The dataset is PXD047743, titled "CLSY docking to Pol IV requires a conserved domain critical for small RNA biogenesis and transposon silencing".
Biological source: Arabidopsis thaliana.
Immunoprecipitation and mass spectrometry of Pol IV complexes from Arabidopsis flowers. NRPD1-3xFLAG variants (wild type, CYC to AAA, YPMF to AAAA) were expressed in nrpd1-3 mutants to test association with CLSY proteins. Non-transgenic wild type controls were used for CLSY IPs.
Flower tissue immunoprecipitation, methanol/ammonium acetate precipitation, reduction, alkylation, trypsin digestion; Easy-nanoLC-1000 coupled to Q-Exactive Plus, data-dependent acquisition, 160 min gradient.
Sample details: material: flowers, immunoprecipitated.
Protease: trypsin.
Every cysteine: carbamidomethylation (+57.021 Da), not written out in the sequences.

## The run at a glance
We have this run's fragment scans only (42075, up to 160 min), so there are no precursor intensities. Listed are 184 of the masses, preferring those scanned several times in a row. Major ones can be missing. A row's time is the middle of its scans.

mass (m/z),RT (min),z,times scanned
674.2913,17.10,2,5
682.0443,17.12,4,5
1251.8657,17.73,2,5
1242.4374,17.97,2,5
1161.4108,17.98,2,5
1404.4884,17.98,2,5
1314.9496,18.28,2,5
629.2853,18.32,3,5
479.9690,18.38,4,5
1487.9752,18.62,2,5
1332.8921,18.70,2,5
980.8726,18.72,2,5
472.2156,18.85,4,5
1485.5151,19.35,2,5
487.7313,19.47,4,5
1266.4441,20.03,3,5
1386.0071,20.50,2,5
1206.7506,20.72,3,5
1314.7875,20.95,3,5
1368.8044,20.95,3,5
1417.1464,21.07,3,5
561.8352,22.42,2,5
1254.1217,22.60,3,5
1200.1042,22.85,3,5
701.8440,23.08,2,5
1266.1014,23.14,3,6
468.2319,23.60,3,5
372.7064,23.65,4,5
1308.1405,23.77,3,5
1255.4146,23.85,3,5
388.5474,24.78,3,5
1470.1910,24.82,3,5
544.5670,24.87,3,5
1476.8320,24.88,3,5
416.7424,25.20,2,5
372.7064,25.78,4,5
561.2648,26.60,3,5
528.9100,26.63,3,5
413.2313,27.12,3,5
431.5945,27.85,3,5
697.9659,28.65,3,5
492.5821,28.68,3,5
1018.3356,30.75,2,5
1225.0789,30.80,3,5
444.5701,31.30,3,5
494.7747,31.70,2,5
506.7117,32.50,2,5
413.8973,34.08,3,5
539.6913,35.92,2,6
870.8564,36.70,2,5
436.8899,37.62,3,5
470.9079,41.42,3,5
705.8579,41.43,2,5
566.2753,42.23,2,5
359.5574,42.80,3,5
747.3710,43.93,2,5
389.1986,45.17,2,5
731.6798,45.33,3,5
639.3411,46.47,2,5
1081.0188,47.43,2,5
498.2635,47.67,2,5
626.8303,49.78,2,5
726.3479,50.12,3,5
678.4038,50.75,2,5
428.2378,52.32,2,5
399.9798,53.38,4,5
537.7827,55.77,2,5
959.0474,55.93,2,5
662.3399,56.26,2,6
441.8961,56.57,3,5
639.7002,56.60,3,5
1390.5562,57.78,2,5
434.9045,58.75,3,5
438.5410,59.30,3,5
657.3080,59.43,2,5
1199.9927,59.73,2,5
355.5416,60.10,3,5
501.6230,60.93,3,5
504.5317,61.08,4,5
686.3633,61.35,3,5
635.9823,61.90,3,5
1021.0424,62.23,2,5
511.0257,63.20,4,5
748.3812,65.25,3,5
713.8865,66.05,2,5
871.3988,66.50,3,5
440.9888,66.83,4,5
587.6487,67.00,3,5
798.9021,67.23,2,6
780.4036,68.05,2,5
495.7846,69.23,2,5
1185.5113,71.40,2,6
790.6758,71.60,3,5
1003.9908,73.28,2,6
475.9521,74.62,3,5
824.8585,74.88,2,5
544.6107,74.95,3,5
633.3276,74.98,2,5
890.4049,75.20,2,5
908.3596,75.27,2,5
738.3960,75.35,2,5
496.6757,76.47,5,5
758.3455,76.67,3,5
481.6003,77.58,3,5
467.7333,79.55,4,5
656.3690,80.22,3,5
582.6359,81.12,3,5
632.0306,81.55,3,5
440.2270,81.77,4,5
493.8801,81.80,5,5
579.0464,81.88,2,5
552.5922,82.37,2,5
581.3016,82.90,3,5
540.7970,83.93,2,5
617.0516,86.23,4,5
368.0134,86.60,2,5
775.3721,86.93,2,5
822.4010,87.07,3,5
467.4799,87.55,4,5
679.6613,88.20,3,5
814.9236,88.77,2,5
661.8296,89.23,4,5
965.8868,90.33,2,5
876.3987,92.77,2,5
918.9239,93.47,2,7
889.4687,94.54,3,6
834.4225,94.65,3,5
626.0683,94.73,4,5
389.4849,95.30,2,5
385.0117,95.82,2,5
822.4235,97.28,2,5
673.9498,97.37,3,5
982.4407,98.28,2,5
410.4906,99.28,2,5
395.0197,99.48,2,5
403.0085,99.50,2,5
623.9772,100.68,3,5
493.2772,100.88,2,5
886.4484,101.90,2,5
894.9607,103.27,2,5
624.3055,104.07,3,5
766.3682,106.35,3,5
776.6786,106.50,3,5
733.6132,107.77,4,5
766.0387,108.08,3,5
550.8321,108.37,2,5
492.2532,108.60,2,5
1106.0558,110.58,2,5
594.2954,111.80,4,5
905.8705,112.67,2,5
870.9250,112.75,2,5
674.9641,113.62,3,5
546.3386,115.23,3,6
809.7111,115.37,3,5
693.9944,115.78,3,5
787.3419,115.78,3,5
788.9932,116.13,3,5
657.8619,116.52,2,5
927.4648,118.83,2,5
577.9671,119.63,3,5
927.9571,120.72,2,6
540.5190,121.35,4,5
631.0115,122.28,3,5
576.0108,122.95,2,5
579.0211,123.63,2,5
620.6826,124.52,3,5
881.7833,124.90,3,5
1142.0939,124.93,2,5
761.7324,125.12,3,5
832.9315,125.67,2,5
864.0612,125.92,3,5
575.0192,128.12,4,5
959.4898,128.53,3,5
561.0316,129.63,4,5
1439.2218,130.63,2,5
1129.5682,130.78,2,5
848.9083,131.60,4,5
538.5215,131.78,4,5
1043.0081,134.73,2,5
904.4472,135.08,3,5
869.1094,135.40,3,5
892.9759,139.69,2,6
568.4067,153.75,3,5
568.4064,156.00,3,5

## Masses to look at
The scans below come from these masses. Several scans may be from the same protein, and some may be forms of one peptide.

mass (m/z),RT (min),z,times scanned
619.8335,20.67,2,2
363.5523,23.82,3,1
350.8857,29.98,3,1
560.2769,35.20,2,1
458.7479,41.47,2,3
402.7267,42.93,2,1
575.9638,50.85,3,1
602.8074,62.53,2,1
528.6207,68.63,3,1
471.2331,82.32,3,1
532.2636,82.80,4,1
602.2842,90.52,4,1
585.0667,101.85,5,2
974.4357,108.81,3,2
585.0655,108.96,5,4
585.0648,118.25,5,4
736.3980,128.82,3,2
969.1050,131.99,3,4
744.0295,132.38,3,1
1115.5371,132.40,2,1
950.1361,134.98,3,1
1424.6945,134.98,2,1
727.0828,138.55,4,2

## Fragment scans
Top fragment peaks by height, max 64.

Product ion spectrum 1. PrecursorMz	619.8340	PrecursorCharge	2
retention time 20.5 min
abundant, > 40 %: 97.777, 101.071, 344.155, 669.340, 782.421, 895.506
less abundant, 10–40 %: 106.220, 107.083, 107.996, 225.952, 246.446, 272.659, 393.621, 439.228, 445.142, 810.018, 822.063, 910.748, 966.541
Annotation: {"imm. Q": 101.071, "b4": 344.155, "b5-H2O": 439.228, "y6": 669.340, "y7": 782.421, "y8": 895.506, "y9": 966.541}
Best candidate: GSQAILGDRHGK
Estimated probability: 0.90

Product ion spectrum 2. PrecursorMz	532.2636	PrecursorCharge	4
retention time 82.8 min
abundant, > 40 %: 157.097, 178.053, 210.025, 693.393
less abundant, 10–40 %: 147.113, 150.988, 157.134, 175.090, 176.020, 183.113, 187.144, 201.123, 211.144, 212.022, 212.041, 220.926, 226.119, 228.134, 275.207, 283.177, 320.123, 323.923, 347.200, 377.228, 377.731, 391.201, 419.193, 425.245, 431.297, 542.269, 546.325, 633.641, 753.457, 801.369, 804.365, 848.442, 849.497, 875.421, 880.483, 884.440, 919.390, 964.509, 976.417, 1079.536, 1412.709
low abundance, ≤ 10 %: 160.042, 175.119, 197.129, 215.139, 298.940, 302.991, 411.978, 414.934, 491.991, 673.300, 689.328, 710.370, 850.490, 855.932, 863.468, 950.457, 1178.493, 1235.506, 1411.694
Annotation: {"y1": 147.113, "b2": 157.097, "b3": 228.134, "y2": 275.207, "internal FDG": 320.123, "y6++": 347.200, "internal DGVF": 419.193, "y8++": 425.245, "y4": 431.297, "y5": 546.325, "y19+++": 633.641, "y6": 693.393, "y17++": 855.932, "y18++": 884.440, "y9": 964.509, "y10": 1079.536, "y14": 1411.694, "y14 isotope": 1412.709}
Best candidate: VGAMGGNKGGAFDDGVFDGVKK
Estimated probability: 0.99

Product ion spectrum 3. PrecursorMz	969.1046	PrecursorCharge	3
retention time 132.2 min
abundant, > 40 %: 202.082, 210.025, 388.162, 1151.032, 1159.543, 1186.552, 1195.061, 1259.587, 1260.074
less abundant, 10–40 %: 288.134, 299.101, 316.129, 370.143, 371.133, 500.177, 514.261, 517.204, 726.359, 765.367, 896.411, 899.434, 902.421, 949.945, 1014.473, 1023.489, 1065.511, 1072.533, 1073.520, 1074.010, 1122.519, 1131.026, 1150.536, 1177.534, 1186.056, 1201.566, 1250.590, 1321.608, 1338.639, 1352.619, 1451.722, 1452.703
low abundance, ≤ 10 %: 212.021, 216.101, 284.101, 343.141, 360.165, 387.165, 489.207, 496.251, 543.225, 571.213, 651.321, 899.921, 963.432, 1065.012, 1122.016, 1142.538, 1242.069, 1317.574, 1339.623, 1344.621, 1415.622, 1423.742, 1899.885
Annotation: {"b2": 202.082, "internal WE-CO": 288.134, "internal WE": 316.129, "a3": 360.165, "b3-NH3": 371.133, "internal WEA": 387.165, "b3": 388.162, "a4": 489.207, "y4-H2O": 496.251, "b4-NH3": 500.177, "y4": 514.261, "b4": 517.204, "b5-NH3": 571.213, "y5": 651.321, "y12++": 726.359, "y6": 765.367, "y15++": 899.434, "y7": 902.421, "y16++": 949.945, "p-NH3+++": 963.432, "y17-H2O++": 1014.473, "y17++": 1023.489, "y18-H2O++": 1065.012, "y18-NH3++": 1065.511, "y9": 1072.533, "y18++": 1074.010, "y19-H2O++": 1122.016, "y19-NH3++": 1122.519, "y19++": 1131.026, "y20-H2O++": 1150.536, "y20-NH3++": 1151.032, "y20++": 1159.543, "y21-H2O++": 1186.056, "y21-NH3++": 1186.552, "y21++": 1195.061, "y10": 1201.566, "y22-H2O++": 1250.590, "y22++": 1259.587, "y11-NH3": 1321.608, "y11": 1338.639, "y23++": 1352.619, "y12": 1451.722}
Best candidate: SNWEAGNTFTCSVLHEGLHNHHTEK
Estimated probability: 0.99

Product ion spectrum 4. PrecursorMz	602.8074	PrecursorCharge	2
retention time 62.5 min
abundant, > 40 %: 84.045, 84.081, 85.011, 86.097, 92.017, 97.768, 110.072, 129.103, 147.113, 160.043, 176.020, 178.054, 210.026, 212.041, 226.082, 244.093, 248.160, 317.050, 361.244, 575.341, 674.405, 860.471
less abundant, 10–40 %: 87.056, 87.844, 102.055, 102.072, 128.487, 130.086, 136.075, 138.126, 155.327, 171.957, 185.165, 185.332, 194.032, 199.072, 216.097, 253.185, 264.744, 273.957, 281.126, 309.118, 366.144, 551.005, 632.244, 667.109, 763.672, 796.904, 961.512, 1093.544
Annotation: {"imm. E-H2O": 84.045, "imm. K-NH3": 84.081, "imm. L/I": 86.097, "imm. N": 87.056, "a1": 102.055, "y1-H2O": 129.103, "y1-NH3": 130.086, "y1": 147.113, "a2": 216.097, "b2-H2O": 226.082, "b2": 244.093, "y2": 248.160, "y3": 361.244, "y5": 575.341, "y6": 674.405, "y8": 860.471, "y9": 961.512}
Best candidate: ENTGEVDVLTK
Estimated probability: 0.99

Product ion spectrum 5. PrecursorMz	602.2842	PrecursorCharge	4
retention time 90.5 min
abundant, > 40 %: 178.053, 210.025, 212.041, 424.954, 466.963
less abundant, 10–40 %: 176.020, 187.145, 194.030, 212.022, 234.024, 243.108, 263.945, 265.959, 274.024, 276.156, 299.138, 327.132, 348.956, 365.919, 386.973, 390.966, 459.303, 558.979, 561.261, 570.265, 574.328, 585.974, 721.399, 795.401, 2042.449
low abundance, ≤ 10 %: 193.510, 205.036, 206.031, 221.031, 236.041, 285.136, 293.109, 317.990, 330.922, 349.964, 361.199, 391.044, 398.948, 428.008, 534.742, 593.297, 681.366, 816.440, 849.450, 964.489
Annotation: {"b2": 285.136, "y6++": 361.199, "y4": 459.303, "b11++": 534.742, "b12-H2O++": 561.261, "b12++": 570.265, "y5": 574.328, "y6": 721.399, "y8": 849.450, "y9": 964.489}
Best candidate: HFKPQGGN(deam)GGSAWDDGAFDGVRK selected as M+2
Estimated probability: 0.85

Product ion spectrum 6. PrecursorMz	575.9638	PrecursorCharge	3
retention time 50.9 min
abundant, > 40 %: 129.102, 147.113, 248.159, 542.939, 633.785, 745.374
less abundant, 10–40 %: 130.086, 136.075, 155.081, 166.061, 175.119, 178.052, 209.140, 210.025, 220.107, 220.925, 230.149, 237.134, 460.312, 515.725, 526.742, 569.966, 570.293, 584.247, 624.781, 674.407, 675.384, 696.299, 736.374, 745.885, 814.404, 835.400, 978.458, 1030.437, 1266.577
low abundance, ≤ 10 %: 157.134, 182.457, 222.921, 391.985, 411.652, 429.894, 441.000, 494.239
Relative to scan 4, the neutral mass is about 521.27 Da heavier. Shared peaks include that scan's y1, y2 and y6.
Annotation: {"y1-H2O": 129.102, "y1-NH3": 130.086, "y1": 147.113, "a2": 209.140, "y2-H2O": 230.149, "b2": 237.134, "y2": 248.159, "y4": 460.312, "b9++": 526.742, "y14+++": 542.939, "p-H2O+++": 569.966, "p-NH3+++": 570.293, "b11-H2O++": 624.781, "b11++": 633.785, "y6": 674.407, "y13-H2O++": 736.374, "y13++": 745.374, "b11": 1266.577}
Best candidate: VHERENTGEVDVLTK
Estimated probability: 0.90

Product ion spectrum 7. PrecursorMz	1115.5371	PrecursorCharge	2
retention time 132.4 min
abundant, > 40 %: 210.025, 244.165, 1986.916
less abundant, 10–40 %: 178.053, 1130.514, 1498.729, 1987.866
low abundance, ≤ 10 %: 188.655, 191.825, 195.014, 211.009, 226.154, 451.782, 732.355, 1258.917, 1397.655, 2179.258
Annotation: {"y2-H2O": 226.154, "y2": 244.165, "y6": 732.355, "b9": 1130.514, "b12": 1397.655, "b13": 1498.729, "b17": 1986.916}
Best candidate: (ac)-MEEISDRLNPGITPEFDPK
Estimated probability: 0.60

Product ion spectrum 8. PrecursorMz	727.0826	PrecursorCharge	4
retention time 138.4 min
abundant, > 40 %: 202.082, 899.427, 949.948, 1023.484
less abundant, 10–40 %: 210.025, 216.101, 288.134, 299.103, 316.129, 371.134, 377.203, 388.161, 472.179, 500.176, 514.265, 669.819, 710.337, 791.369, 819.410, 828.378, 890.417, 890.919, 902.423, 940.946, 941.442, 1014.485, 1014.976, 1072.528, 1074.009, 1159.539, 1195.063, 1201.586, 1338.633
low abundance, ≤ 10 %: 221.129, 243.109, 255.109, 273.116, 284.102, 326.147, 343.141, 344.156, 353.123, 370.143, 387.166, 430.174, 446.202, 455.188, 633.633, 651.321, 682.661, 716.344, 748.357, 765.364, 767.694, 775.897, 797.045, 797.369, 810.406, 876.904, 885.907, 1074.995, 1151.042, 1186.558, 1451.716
The same neutral mass as scan 3, at another charge, but 6 min later. Recurring here: that scan's y11, y12, y15++, y16++, y17++, y18++, y20++ and y21++.
Annotation: {"b2": 202.082, "internal AGN": 243.109, "internal WE-CO": 288.134, "internal WE": 316.129, "internal AGNT": 344.156, "b3-NH3": 371.134, "y3": 377.203, "internal WEA": 387.166, "b3": 388.161, "internal NWE": 430.174, "b4-NH3": 500.176, "y4": 514.265, "y16+++": 633.633, "y5": 651.321, "y11++": 669.819, "y17+++": 682.661, "y18+++": 716.344, "y6": 765.364, "y13++": 775.897, "y21+++": 797.045, "y14-H2O++": 810.406, "y14++": 819.410, "y15-H2O++": 890.417, "y15-NH3++": 890.919, "y15++": 899.427, "y7": 902.423, "y16-H2O++": 940.946, "y16-NH3++": 941.442, "y16++": 949.948, "y17-H2O++": 1014.485, "y17-NH3++": 1014.976, "y17++": 1023.484, "y9": 1072.528, "y18++": 1074.009, "y20++": 1159.539, "y21-NH3++": 1186.558, "y21++": 1195.063, "y11": 1338.633, "y12": 1451.716}
Best candidate: SNWEAGNTFTCSVLHEGLHNHHTEK
Estimated probability: 0.99

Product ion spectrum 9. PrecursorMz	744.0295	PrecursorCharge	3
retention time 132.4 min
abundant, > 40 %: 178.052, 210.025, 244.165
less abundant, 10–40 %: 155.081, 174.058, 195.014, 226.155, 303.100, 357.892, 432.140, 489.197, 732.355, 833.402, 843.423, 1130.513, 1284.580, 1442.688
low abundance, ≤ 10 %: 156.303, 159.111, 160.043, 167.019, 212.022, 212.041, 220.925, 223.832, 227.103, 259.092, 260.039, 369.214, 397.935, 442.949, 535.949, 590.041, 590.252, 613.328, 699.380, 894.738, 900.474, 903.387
Annotation: {"b1": 174.058, "y2-H2O": 226.155, "y2": 244.165, "b2": 303.100, "internal PGIT": 369.214, "b3": 432.140, "internal PEFD": 489.197, "y6": 732.355, "y7": 833.402, "y15++": 843.423, "b7": 903.387, "b9": 1130.513, "b11": 1284.580}
Best candidate: (ac)-MEEISDRLNPGITPEFDPK
Estimated probability: 0.99

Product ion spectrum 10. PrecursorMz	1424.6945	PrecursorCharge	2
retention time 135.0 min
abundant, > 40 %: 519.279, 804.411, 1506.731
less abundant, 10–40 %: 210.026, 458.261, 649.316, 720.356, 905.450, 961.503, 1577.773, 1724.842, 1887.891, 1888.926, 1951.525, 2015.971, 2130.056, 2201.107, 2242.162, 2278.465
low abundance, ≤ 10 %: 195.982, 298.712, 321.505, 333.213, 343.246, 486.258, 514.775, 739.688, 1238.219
Annotation: {"a5": 458.261, "b5": 486.258, "y5": 519.279, "b6": 649.316, "b7": 720.356, "y8": 804.411, "y9": 905.450, "b10": 961.503, "y15": 1506.731, "y16": 1577.773, "y17": 1724.842, "y18": 1887.891, "y20": 2015.971}
Best candidate: ASDVLYALGAYFAPTTNSTTPSTPSTSK
Estimated probability: 0.90

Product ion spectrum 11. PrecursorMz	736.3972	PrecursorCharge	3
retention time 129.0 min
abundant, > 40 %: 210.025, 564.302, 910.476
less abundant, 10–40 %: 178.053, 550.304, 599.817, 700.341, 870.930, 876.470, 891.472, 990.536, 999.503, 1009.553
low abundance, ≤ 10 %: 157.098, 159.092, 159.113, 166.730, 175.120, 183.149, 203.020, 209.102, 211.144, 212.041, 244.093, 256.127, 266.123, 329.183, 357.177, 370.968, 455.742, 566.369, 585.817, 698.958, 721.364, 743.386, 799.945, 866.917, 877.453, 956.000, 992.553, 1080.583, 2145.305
Annotation: {"internal GV": 157.098, "y1": 175.120, "internal PI-CO": 183.149, "internal HA": 209.102, "internal PI": 211.144, "b3": 244.093, "internal HQ": 266.123, "a4": 329.183, "b4": 357.177, "y7++": 455.742, "b11++": 564.302, "b12++": 599.817, "y5": 700.341, "b7": 721.364, "y15++": 876.470, "b9": 891.472, "y7": 910.476, "b10": 990.536, "y8": 1009.553, "y9": 1080.583}
Best candidate: AGDLVHQIGVHAVPIFTNYR
Estimated probability: 0.99

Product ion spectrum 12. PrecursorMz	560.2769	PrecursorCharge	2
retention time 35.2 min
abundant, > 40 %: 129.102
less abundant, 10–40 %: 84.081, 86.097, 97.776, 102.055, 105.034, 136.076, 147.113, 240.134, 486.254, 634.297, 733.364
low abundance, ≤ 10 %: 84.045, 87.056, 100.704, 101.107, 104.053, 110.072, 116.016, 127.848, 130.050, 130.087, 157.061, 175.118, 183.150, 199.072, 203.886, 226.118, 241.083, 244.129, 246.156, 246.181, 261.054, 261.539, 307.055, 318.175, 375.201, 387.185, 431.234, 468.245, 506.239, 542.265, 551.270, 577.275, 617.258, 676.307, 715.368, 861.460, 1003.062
Annotation: {"imm. E-H2O": 84.045, "imm. K-NH3": 84.081, "imm. N": 87.056, "imm. K": 101.107, "a1": 102.055, "imm. M": 104.053, "y1-H2O": 129.102, "b1": 130.050, "y1-NH3": 130.087, "y1": 147.113, "b2-H2O": 241.083, "y2-NH3": 244.129, "y3": 318.175, "y4": 375.201, "b3": 387.185, "y9++": 431.234, "b4-H2O": 468.245, "b4": 486.254, "y5": 506.239, "p-H2O++": 551.270, "y6": 577.275, "y7": 634.297, "y8": 733.364, "y9": 861.460}
Best candidate: (ac)-SEKVGAMGGNK
Estimated probability: 0.99

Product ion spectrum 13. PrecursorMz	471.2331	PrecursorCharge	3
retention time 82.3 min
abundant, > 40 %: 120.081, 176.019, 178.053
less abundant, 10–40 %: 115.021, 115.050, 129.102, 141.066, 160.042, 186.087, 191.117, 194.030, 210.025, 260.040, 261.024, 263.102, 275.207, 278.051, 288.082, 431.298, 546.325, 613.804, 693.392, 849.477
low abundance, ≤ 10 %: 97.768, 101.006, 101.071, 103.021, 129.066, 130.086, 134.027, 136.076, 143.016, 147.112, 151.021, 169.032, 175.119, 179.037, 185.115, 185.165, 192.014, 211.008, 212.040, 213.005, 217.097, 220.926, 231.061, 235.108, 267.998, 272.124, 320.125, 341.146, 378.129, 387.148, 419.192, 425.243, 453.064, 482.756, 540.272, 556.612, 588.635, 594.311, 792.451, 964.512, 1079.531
Against scan 2, the neutral mass is about 714.35 Da lighter. Shared peaks include scan 2's y1, y2, y4, y5, y6, y8++, y9 and y10.
Annotation: {"b2": 115.050, "imm. F": 120.081, "y1-H2O": 129.102, "y1-NH3": 130.086, "y1": 147.112, "b3": 186.087, "internal DGV": 272.124, "y2": 275.207, "internal DDG": 288.082, "internal FDG": 320.125, "internal FDD": 378.129, "internal DDGV": 387.148, "internal DGVF": 419.192, "y8++": 425.243, "y4": 431.298, "y9++": 482.756, "y10++": 540.272, "y5": 546.325, "y11++": 613.804, "y6": 693.392, "y7": 792.451, "y8": 849.477, "y9": 964.512, "y10": 1079.531}
Best candidate: GGAFDDGVFDGVKK
Estimated probability: 0.99

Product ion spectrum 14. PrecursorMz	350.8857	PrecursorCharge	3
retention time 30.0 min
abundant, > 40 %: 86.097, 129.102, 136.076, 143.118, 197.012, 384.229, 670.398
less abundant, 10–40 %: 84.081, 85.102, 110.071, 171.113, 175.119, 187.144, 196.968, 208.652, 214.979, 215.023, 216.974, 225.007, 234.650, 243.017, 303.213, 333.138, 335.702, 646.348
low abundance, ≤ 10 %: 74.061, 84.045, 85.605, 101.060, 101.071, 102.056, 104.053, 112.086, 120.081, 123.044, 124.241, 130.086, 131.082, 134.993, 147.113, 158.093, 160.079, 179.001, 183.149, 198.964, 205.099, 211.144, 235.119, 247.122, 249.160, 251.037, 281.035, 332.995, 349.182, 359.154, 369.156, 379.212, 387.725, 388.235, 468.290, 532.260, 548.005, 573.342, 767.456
Annotation: {"imm. K-NH3": 84.081, "imm. L/I": 86.097, "imm. R-NH3": 112.086, "a2": 143.118, "y1-NH3": 158.093, "b2": 171.113, "y1": 175.119, "y6++": 335.702, "y7++": 384.229, "y3": 388.235, "y5": 573.342, "y6": 670.398, "y7": 767.456}
Best candidate: AVIPPGKNVR
Estimated probability: 0.99

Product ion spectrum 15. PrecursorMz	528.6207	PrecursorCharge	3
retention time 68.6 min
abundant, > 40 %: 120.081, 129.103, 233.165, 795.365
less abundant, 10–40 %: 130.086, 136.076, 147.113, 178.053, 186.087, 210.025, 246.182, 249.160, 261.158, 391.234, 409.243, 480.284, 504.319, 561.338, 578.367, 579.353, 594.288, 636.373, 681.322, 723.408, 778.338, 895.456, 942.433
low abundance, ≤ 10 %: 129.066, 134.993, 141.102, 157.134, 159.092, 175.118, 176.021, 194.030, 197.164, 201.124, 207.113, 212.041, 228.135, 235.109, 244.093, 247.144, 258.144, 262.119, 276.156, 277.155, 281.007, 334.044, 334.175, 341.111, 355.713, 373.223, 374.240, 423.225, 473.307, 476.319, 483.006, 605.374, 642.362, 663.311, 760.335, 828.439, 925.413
Annotation: {"y1-H2O": 129.103, "y1-NH3": 130.086, "imm. Y": 136.076, "y1": 147.113, "internal GVA": 228.135, "y2": 246.182, "internal YIG": 334.175, "b3-H2O": 373.223, "b3": 391.234, "y3": 409.243, "y4": 480.284, "b4": 504.319, "b5": 561.338, "y5": 579.353, "y6": 636.373, "y7": 723.408, "y9": 895.456}
Best candidate: KVYIGQGDSGVAYVK
Estimated probability: 0.99
Probable co-eluting peptide: LFNSGNFEK (2+, m/z 528.26): b2 261.158, y2 276.156, y3 423.225, y5 594.288, y6 681.322, y7 795.365, y8 942.433

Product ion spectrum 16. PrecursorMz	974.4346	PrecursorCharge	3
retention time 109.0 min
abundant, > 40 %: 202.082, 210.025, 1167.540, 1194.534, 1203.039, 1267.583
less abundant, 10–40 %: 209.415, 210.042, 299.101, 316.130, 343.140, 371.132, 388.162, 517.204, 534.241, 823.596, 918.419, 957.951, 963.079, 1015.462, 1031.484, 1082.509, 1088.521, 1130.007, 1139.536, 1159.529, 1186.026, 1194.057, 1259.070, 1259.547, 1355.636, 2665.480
Annotation: {"b2": 202.082, "internal WE": 316.130, "b3-NH3": 371.132, "b3": 388.162, "b4": 517.204, "y7": 918.419, "y16++": 957.951, "y8": 1031.484, "y9": 1088.521, "y19-H2O++": 1130.007, "y20++": 1167.540, "y21-H2O++": 1194.057, "y21-NH3++": 1194.534, "y21++": 1203.039, "y22-NH3++": 1259.070, "y22++": 1267.583}
Best candidate: SNWEAGNTFTCSVLHEGLHNH(ox)HTEK
Estimated probability: 0.15
Other possibilities: SNWEAGNTFTCSVLHEGLHNHH(ox)TEK (confidence 0.15); SNWEAGNTFTCSVLHEGLH(ox)NHHTEK (confidence 0.10)
Too few site-determining ions to place the modification firmly.

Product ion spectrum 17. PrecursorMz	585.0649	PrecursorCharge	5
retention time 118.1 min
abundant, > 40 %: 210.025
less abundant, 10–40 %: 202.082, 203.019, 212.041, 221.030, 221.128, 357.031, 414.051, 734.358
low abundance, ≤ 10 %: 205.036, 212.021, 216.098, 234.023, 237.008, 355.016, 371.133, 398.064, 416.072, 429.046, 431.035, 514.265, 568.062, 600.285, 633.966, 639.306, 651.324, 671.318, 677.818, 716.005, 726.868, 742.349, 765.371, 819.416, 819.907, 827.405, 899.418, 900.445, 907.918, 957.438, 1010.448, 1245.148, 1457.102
Annotation: {"b2": 202.082, "b3-NH3": 371.133, "y4": 514.265, "y5": 651.324, "y11++": 677.818, "y12++": 734.358, "y6": 765.371, "y14++": 827.405, "b18++": 1010.448}
Best candidate: SNWEAGNTFTCSVLH(ox)EGLHNHHTEK
Estimated probability: 0.20
Other possibilities: SNWEAGNTFTCSVLHEGLH(ox)NHHTEK (confidence 0.15)
Too few site-determining ions to place the modification firmly.

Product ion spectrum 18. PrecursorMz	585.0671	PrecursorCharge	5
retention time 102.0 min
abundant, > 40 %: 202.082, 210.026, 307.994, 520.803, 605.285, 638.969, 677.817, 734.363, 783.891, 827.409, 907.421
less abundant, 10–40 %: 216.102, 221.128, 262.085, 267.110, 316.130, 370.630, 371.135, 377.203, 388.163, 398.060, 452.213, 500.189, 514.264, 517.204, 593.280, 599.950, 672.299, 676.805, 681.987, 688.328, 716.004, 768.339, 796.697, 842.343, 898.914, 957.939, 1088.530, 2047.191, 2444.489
Annotation: {"b2": 202.082, "internal TC": 262.085, "internal HE": 267.110, "internal WE": 316.130, "b3-NH3": 371.135, "y3": 377.203, "b3": 388.163, "y11+++": 452.213, "y4": 514.264, "b4": 517.204, "y15+++": 605.285, "y16+++": 638.969, "y11++": 677.817, "y12++": 734.363, "y13++": 783.891, "y14++": 827.409, "b8-H2O": 842.343, "y15-NH3++": 898.914, "y15++": 907.421, "y16++": 957.939, "y9": 1088.530}
Best candidate: SNWEAGNTFTCSVLHEGLHNH(ox)HTEK
Estimated probability: 0.35
Other possibilities: SNWEAGNTFTCSVLHEGLH(ox)NHHTEK (confidence 0.30)
Too few site-determining ions to place the modification firmly.

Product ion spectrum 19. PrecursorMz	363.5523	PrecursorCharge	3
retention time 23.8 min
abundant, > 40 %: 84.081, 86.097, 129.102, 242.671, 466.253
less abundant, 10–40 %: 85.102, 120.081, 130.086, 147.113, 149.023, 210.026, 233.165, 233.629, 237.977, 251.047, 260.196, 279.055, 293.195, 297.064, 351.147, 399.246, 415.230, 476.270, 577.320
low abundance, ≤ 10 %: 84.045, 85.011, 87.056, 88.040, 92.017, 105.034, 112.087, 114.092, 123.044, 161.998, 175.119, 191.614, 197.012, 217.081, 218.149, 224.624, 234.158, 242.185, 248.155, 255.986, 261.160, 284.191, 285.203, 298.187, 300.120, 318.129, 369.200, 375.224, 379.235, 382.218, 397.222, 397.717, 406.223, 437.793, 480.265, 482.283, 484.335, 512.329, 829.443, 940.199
Annotation: {"imm. K-NH3": 84.081, "imm. L/I": 86.097, "imm. N": 87.056, "imm. D": 88.040, "imm. R-NH3": 112.087, "y1-H2O": 129.102, "y1-NH3": 130.086, "y1": 147.113, "b3-NH3++": 191.614, "y2-H2O": 242.185, "b4-NH3++": 248.155, "y2": 260.196, "b2": 285.203, "b5-H2O++": 298.187, "internal TTD-H2O": 300.120, "internal TTD": 318.129, "y3": 375.224, "b3-NH3": 382.218, "b3": 399.246, "b7-H2O++": 406.223, "b7++": 415.230, "y4": 476.270, "a4": 484.335, "b4": 512.329, "y5": 577.320}
Best candidate: RKNITTDLK
Estimated probability: 0.99

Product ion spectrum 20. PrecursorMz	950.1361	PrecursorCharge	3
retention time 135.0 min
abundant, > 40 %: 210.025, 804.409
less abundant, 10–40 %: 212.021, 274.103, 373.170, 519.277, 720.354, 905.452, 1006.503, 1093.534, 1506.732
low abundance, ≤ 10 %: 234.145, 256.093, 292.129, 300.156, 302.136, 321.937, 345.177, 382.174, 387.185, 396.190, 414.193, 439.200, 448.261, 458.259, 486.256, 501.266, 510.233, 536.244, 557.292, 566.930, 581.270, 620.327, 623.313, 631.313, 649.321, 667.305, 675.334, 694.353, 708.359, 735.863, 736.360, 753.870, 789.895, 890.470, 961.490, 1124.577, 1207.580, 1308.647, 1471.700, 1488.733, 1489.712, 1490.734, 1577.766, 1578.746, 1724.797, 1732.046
The same neutral mass as scan 10, in a different charge state and at about the same time. Recurring here: that scan's b6, b7, b10, y5, y8, y9, y15 and y16.
Annotation: {"y2": 234.145, "b3-H2O": 256.093, "b3": 274.103, "internal GAY": 292.129, "internal PTT": 300.156, "internal SDV": 302.136, "y7-H2O++": 345.177, "b4": 373.170, "internal AYF": 382.174, "internal STTP": 387.185, "internal GAYF": 439.200, "a5": 458.259, "b5": 486.256, "y5-H2O": 501.266, "y5": 519.277, "y6": 620.327, "b6-H2O": 631.313, "b6": 649.321, "b7": 720.354, "y15++": 753.870, "y8": 804.409, "b9": 890.470, "y9": 905.452, "b10": 961.490, "y10": 1006.503, "y11": 1093.534, "b11": 1124.577, "y12": 1207.580, "y13": 1308.647, "y15-H2O": 1488.733, "y15-NH3": 1489.712, "y15": 1506.732, "y16": 1577.766}
Best candidate: ASDVLYALGAYFAPTTNSTTPSTPSTSK
Estimated probability: 0.99

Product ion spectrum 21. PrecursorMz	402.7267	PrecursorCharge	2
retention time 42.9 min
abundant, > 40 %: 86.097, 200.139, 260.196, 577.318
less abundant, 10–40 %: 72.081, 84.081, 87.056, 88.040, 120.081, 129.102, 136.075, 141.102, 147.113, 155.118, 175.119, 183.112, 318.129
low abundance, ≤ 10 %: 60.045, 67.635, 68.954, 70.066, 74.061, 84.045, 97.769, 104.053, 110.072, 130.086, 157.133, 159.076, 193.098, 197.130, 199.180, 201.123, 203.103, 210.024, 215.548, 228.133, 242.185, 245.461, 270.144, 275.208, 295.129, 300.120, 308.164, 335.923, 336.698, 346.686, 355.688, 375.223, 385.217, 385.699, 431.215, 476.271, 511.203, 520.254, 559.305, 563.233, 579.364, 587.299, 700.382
Compared with scan 19, this peptide measures about 284.20 Da lighter. Recurring here: that scan's y1, y2, y3, y4 and y5. Moved by the same mass: that scan's b4 to 228.133 (b2 here).
Annotation: {"imm. T": 74.061, "imm. K-NH3": 84.081, "imm. L/I": 86.097, "a1": 87.056, "imm. D": 88.040, "y1-H2O": 129.102, "y1-NH3": 130.086, "y1": 147.113, "a2": 200.139, "internal TT": 203.103, "b2": 228.133, "y2-H2O": 242.185, "y2": 260.196, "internal TTD-H2O": 300.120, "internal TTD": 318.129, "y6-H2O++": 336.698, "y3": 375.223, "internal ITTD": 431.215, "y4": 476.271, "y5-H2O": 559.305, "y5": 577.318}
Best candidate: NITTDLK
Estimated probability: 0.95

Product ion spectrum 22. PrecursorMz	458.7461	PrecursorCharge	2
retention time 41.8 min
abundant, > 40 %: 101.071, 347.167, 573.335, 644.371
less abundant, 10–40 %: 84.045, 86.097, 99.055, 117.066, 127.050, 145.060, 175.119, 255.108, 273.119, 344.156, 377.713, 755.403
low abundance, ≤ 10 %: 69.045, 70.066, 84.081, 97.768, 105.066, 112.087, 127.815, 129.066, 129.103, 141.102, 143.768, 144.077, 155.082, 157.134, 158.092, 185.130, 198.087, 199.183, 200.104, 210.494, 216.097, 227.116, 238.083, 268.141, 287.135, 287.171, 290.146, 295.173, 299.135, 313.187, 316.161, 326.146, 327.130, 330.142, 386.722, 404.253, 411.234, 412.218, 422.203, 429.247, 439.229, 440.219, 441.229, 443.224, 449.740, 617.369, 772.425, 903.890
Against scan 1, the neutral mass is about 322.18 Da lighter. Shared peaks include that scan's b4. Shifted by that mass: scan 1's y6 to 347.167 (y3 here), y8 to 573.335 (y5 here), y9 to 644.371 (y6 here).
Annotation: {"imm. Q-NH3": 84.045, "imm. L/I": 86.097, "imm. Q": 101.071, "imm. R-NH3": 112.087, "a2": 117.066, "b2-H2O": 127.050, "b2": 145.060, "internal AI-CO": 157.134, "y1-NH3": 158.092, "y1": 175.119, "internal AI": 185.130, "internal SQ-H2O": 198.087, "internal QA": 200.104, "internal SQ": 216.097, "b3-H2O": 255.108, "b3": 273.119, "internal SQA": 287.135, "y5++": 287.171, "y2": 290.146, "internal QAI": 313.187, "a4": 316.161, "b4-H2O": 326.146, "b4-NH3": 327.130, "y3-NH3": 330.142, "b4": 344.156, "y3": 347.167, "y7-H2O++": 377.713, "y7++": 386.722, "b5-H2O": 439.229, "y4-NH3": 443.224, "p-H2O++": 449.740, "y5": 573.335, "y6": 644.371, "y7-NH3": 755.403, "y7": 772.425}
Best candidate: GSQAILGDR
Estimated probability: 0.99

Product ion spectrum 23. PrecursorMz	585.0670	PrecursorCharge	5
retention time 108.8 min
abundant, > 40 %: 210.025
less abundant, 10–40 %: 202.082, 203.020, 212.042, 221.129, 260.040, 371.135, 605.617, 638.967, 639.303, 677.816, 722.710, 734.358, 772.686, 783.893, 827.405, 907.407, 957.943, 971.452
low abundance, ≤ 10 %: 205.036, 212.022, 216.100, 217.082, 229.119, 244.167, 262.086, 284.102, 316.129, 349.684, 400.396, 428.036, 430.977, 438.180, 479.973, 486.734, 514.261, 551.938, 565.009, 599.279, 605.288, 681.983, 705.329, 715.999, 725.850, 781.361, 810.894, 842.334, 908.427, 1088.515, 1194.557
Annotation: {"b2": 202.082, "b3-NH3": 371.135, "y4": 514.261, "y14+++": 551.938, "y15+++": 605.288, "y16+++": 638.967, "y16+++ isotope": 639.303, "y11++": 677.816, "y12-NH3++": 725.850, "y12++": 734.358, "y6": 781.361, "y13++": 783.893, "y14++": 827.405, "b8-H2O": 842.334, "y15++": 907.407, "y16++": 957.943, "y9": 1088.515, "y21-NH3++": 1194.557}
Best candidate: SNWEAGNTFTCSVLHEGLHNH(ox)HTEK
Estimated probability: 0.35

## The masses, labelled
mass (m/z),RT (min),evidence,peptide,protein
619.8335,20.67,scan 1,GSQAILGDRHGK,F-ATMBP
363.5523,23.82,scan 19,RKNITTDLK,VDAC1
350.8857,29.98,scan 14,AVIPPGKNVR,PSBS
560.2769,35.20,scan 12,(ac)-SEKVGAMGGNK,F-ATMBP (or a close relative)
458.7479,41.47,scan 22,GSQAILGDR,F-ATMBP
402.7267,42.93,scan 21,NITTDLK,VDAC1
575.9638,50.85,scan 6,VHERENTGEVDVLTK,Signal peptidase complex catalytic subunit SEC11 (Q570X6)
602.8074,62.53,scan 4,ENTGEVDVLTK,Signal peptidase complex catalytic subunit SEC11 (Q570X6)
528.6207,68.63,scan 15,KVYIGQGDSGVAYVK,F-ATMBP (or a close relative)
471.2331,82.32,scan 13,GGAFDDGVFDGVKK,F-ATMBP (or a close relative)
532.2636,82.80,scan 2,VGAMGGNKGGAFDDGVFDGVKK,F-ATMBP (or a close relative)
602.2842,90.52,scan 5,HFKPQGGN(deam)GGSAWDDGAFDGVRK selected as M+2,F-ATMBP (or a close relative)
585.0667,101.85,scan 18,SNWEAGNTFTCSVLHEGLHNH(ox)HTEK (only a guess),-
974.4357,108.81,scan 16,SNWEAGNTFTCSVLHEGLHNH(ox)HTEK (only a guess),-
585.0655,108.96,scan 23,SNWEAGNTFTCSVLHEGLHNH(ox)HTEK (only a guess),-
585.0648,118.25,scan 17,SNWEAGNTFTCSVLH(ox)EGLHNHHTEK (only a guess),-
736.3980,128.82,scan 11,AGDLVHQIGVHAVPIFTNYR,F-ATMBP (or a close relative)
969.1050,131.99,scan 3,SNWEAGNTFTCSVLHEGLHNHHTEK,-
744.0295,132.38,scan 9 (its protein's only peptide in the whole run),(ac)-MEEISDRLNPGITPEFDPK,T1B9.16 (rests on one peptide)
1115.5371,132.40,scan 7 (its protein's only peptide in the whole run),(ac)-MEEISDRLNPGITPEFDPK (uncertain),"T1B9.16, if the peptide is right (rests on one peptide)"
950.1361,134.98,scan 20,ASDVLYALGAYFAPTTNSTTPSTPSTSK,F-ATMBP
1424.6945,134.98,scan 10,ASDVLYALGAYFAPTTNSTTPSTPSTSK,F-ATMBP
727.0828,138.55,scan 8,SNWEAGNTFTCSVLHEGLHNHHTEK,-

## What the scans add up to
- Scans 1, 2, 5, 10, 11, 12, 13, 15, 20 and 22: 9 peptides of Myrosinase-binding protein 2 (F-ATMBP, Q9SAV1). These scans cover residues 2-26, 158-180, 358-372, 464-491, 534-545 and 620-639 of its 642 residues. 6 of the peptides could also come from a close relative.
- Scans 4 and 6: 2 peptides of Signal peptidase complex catalytic subunit SEC11 (At1g52600, Q570X6). These scans cover residues 101-115 of its 180 residues.
- Scans 19 and 21: 2 peptides of Mitochondrial outer membrane protein porin 1 (VDAC1, Q9SRH5). These scans cover residues 62-70 of its 276 residues.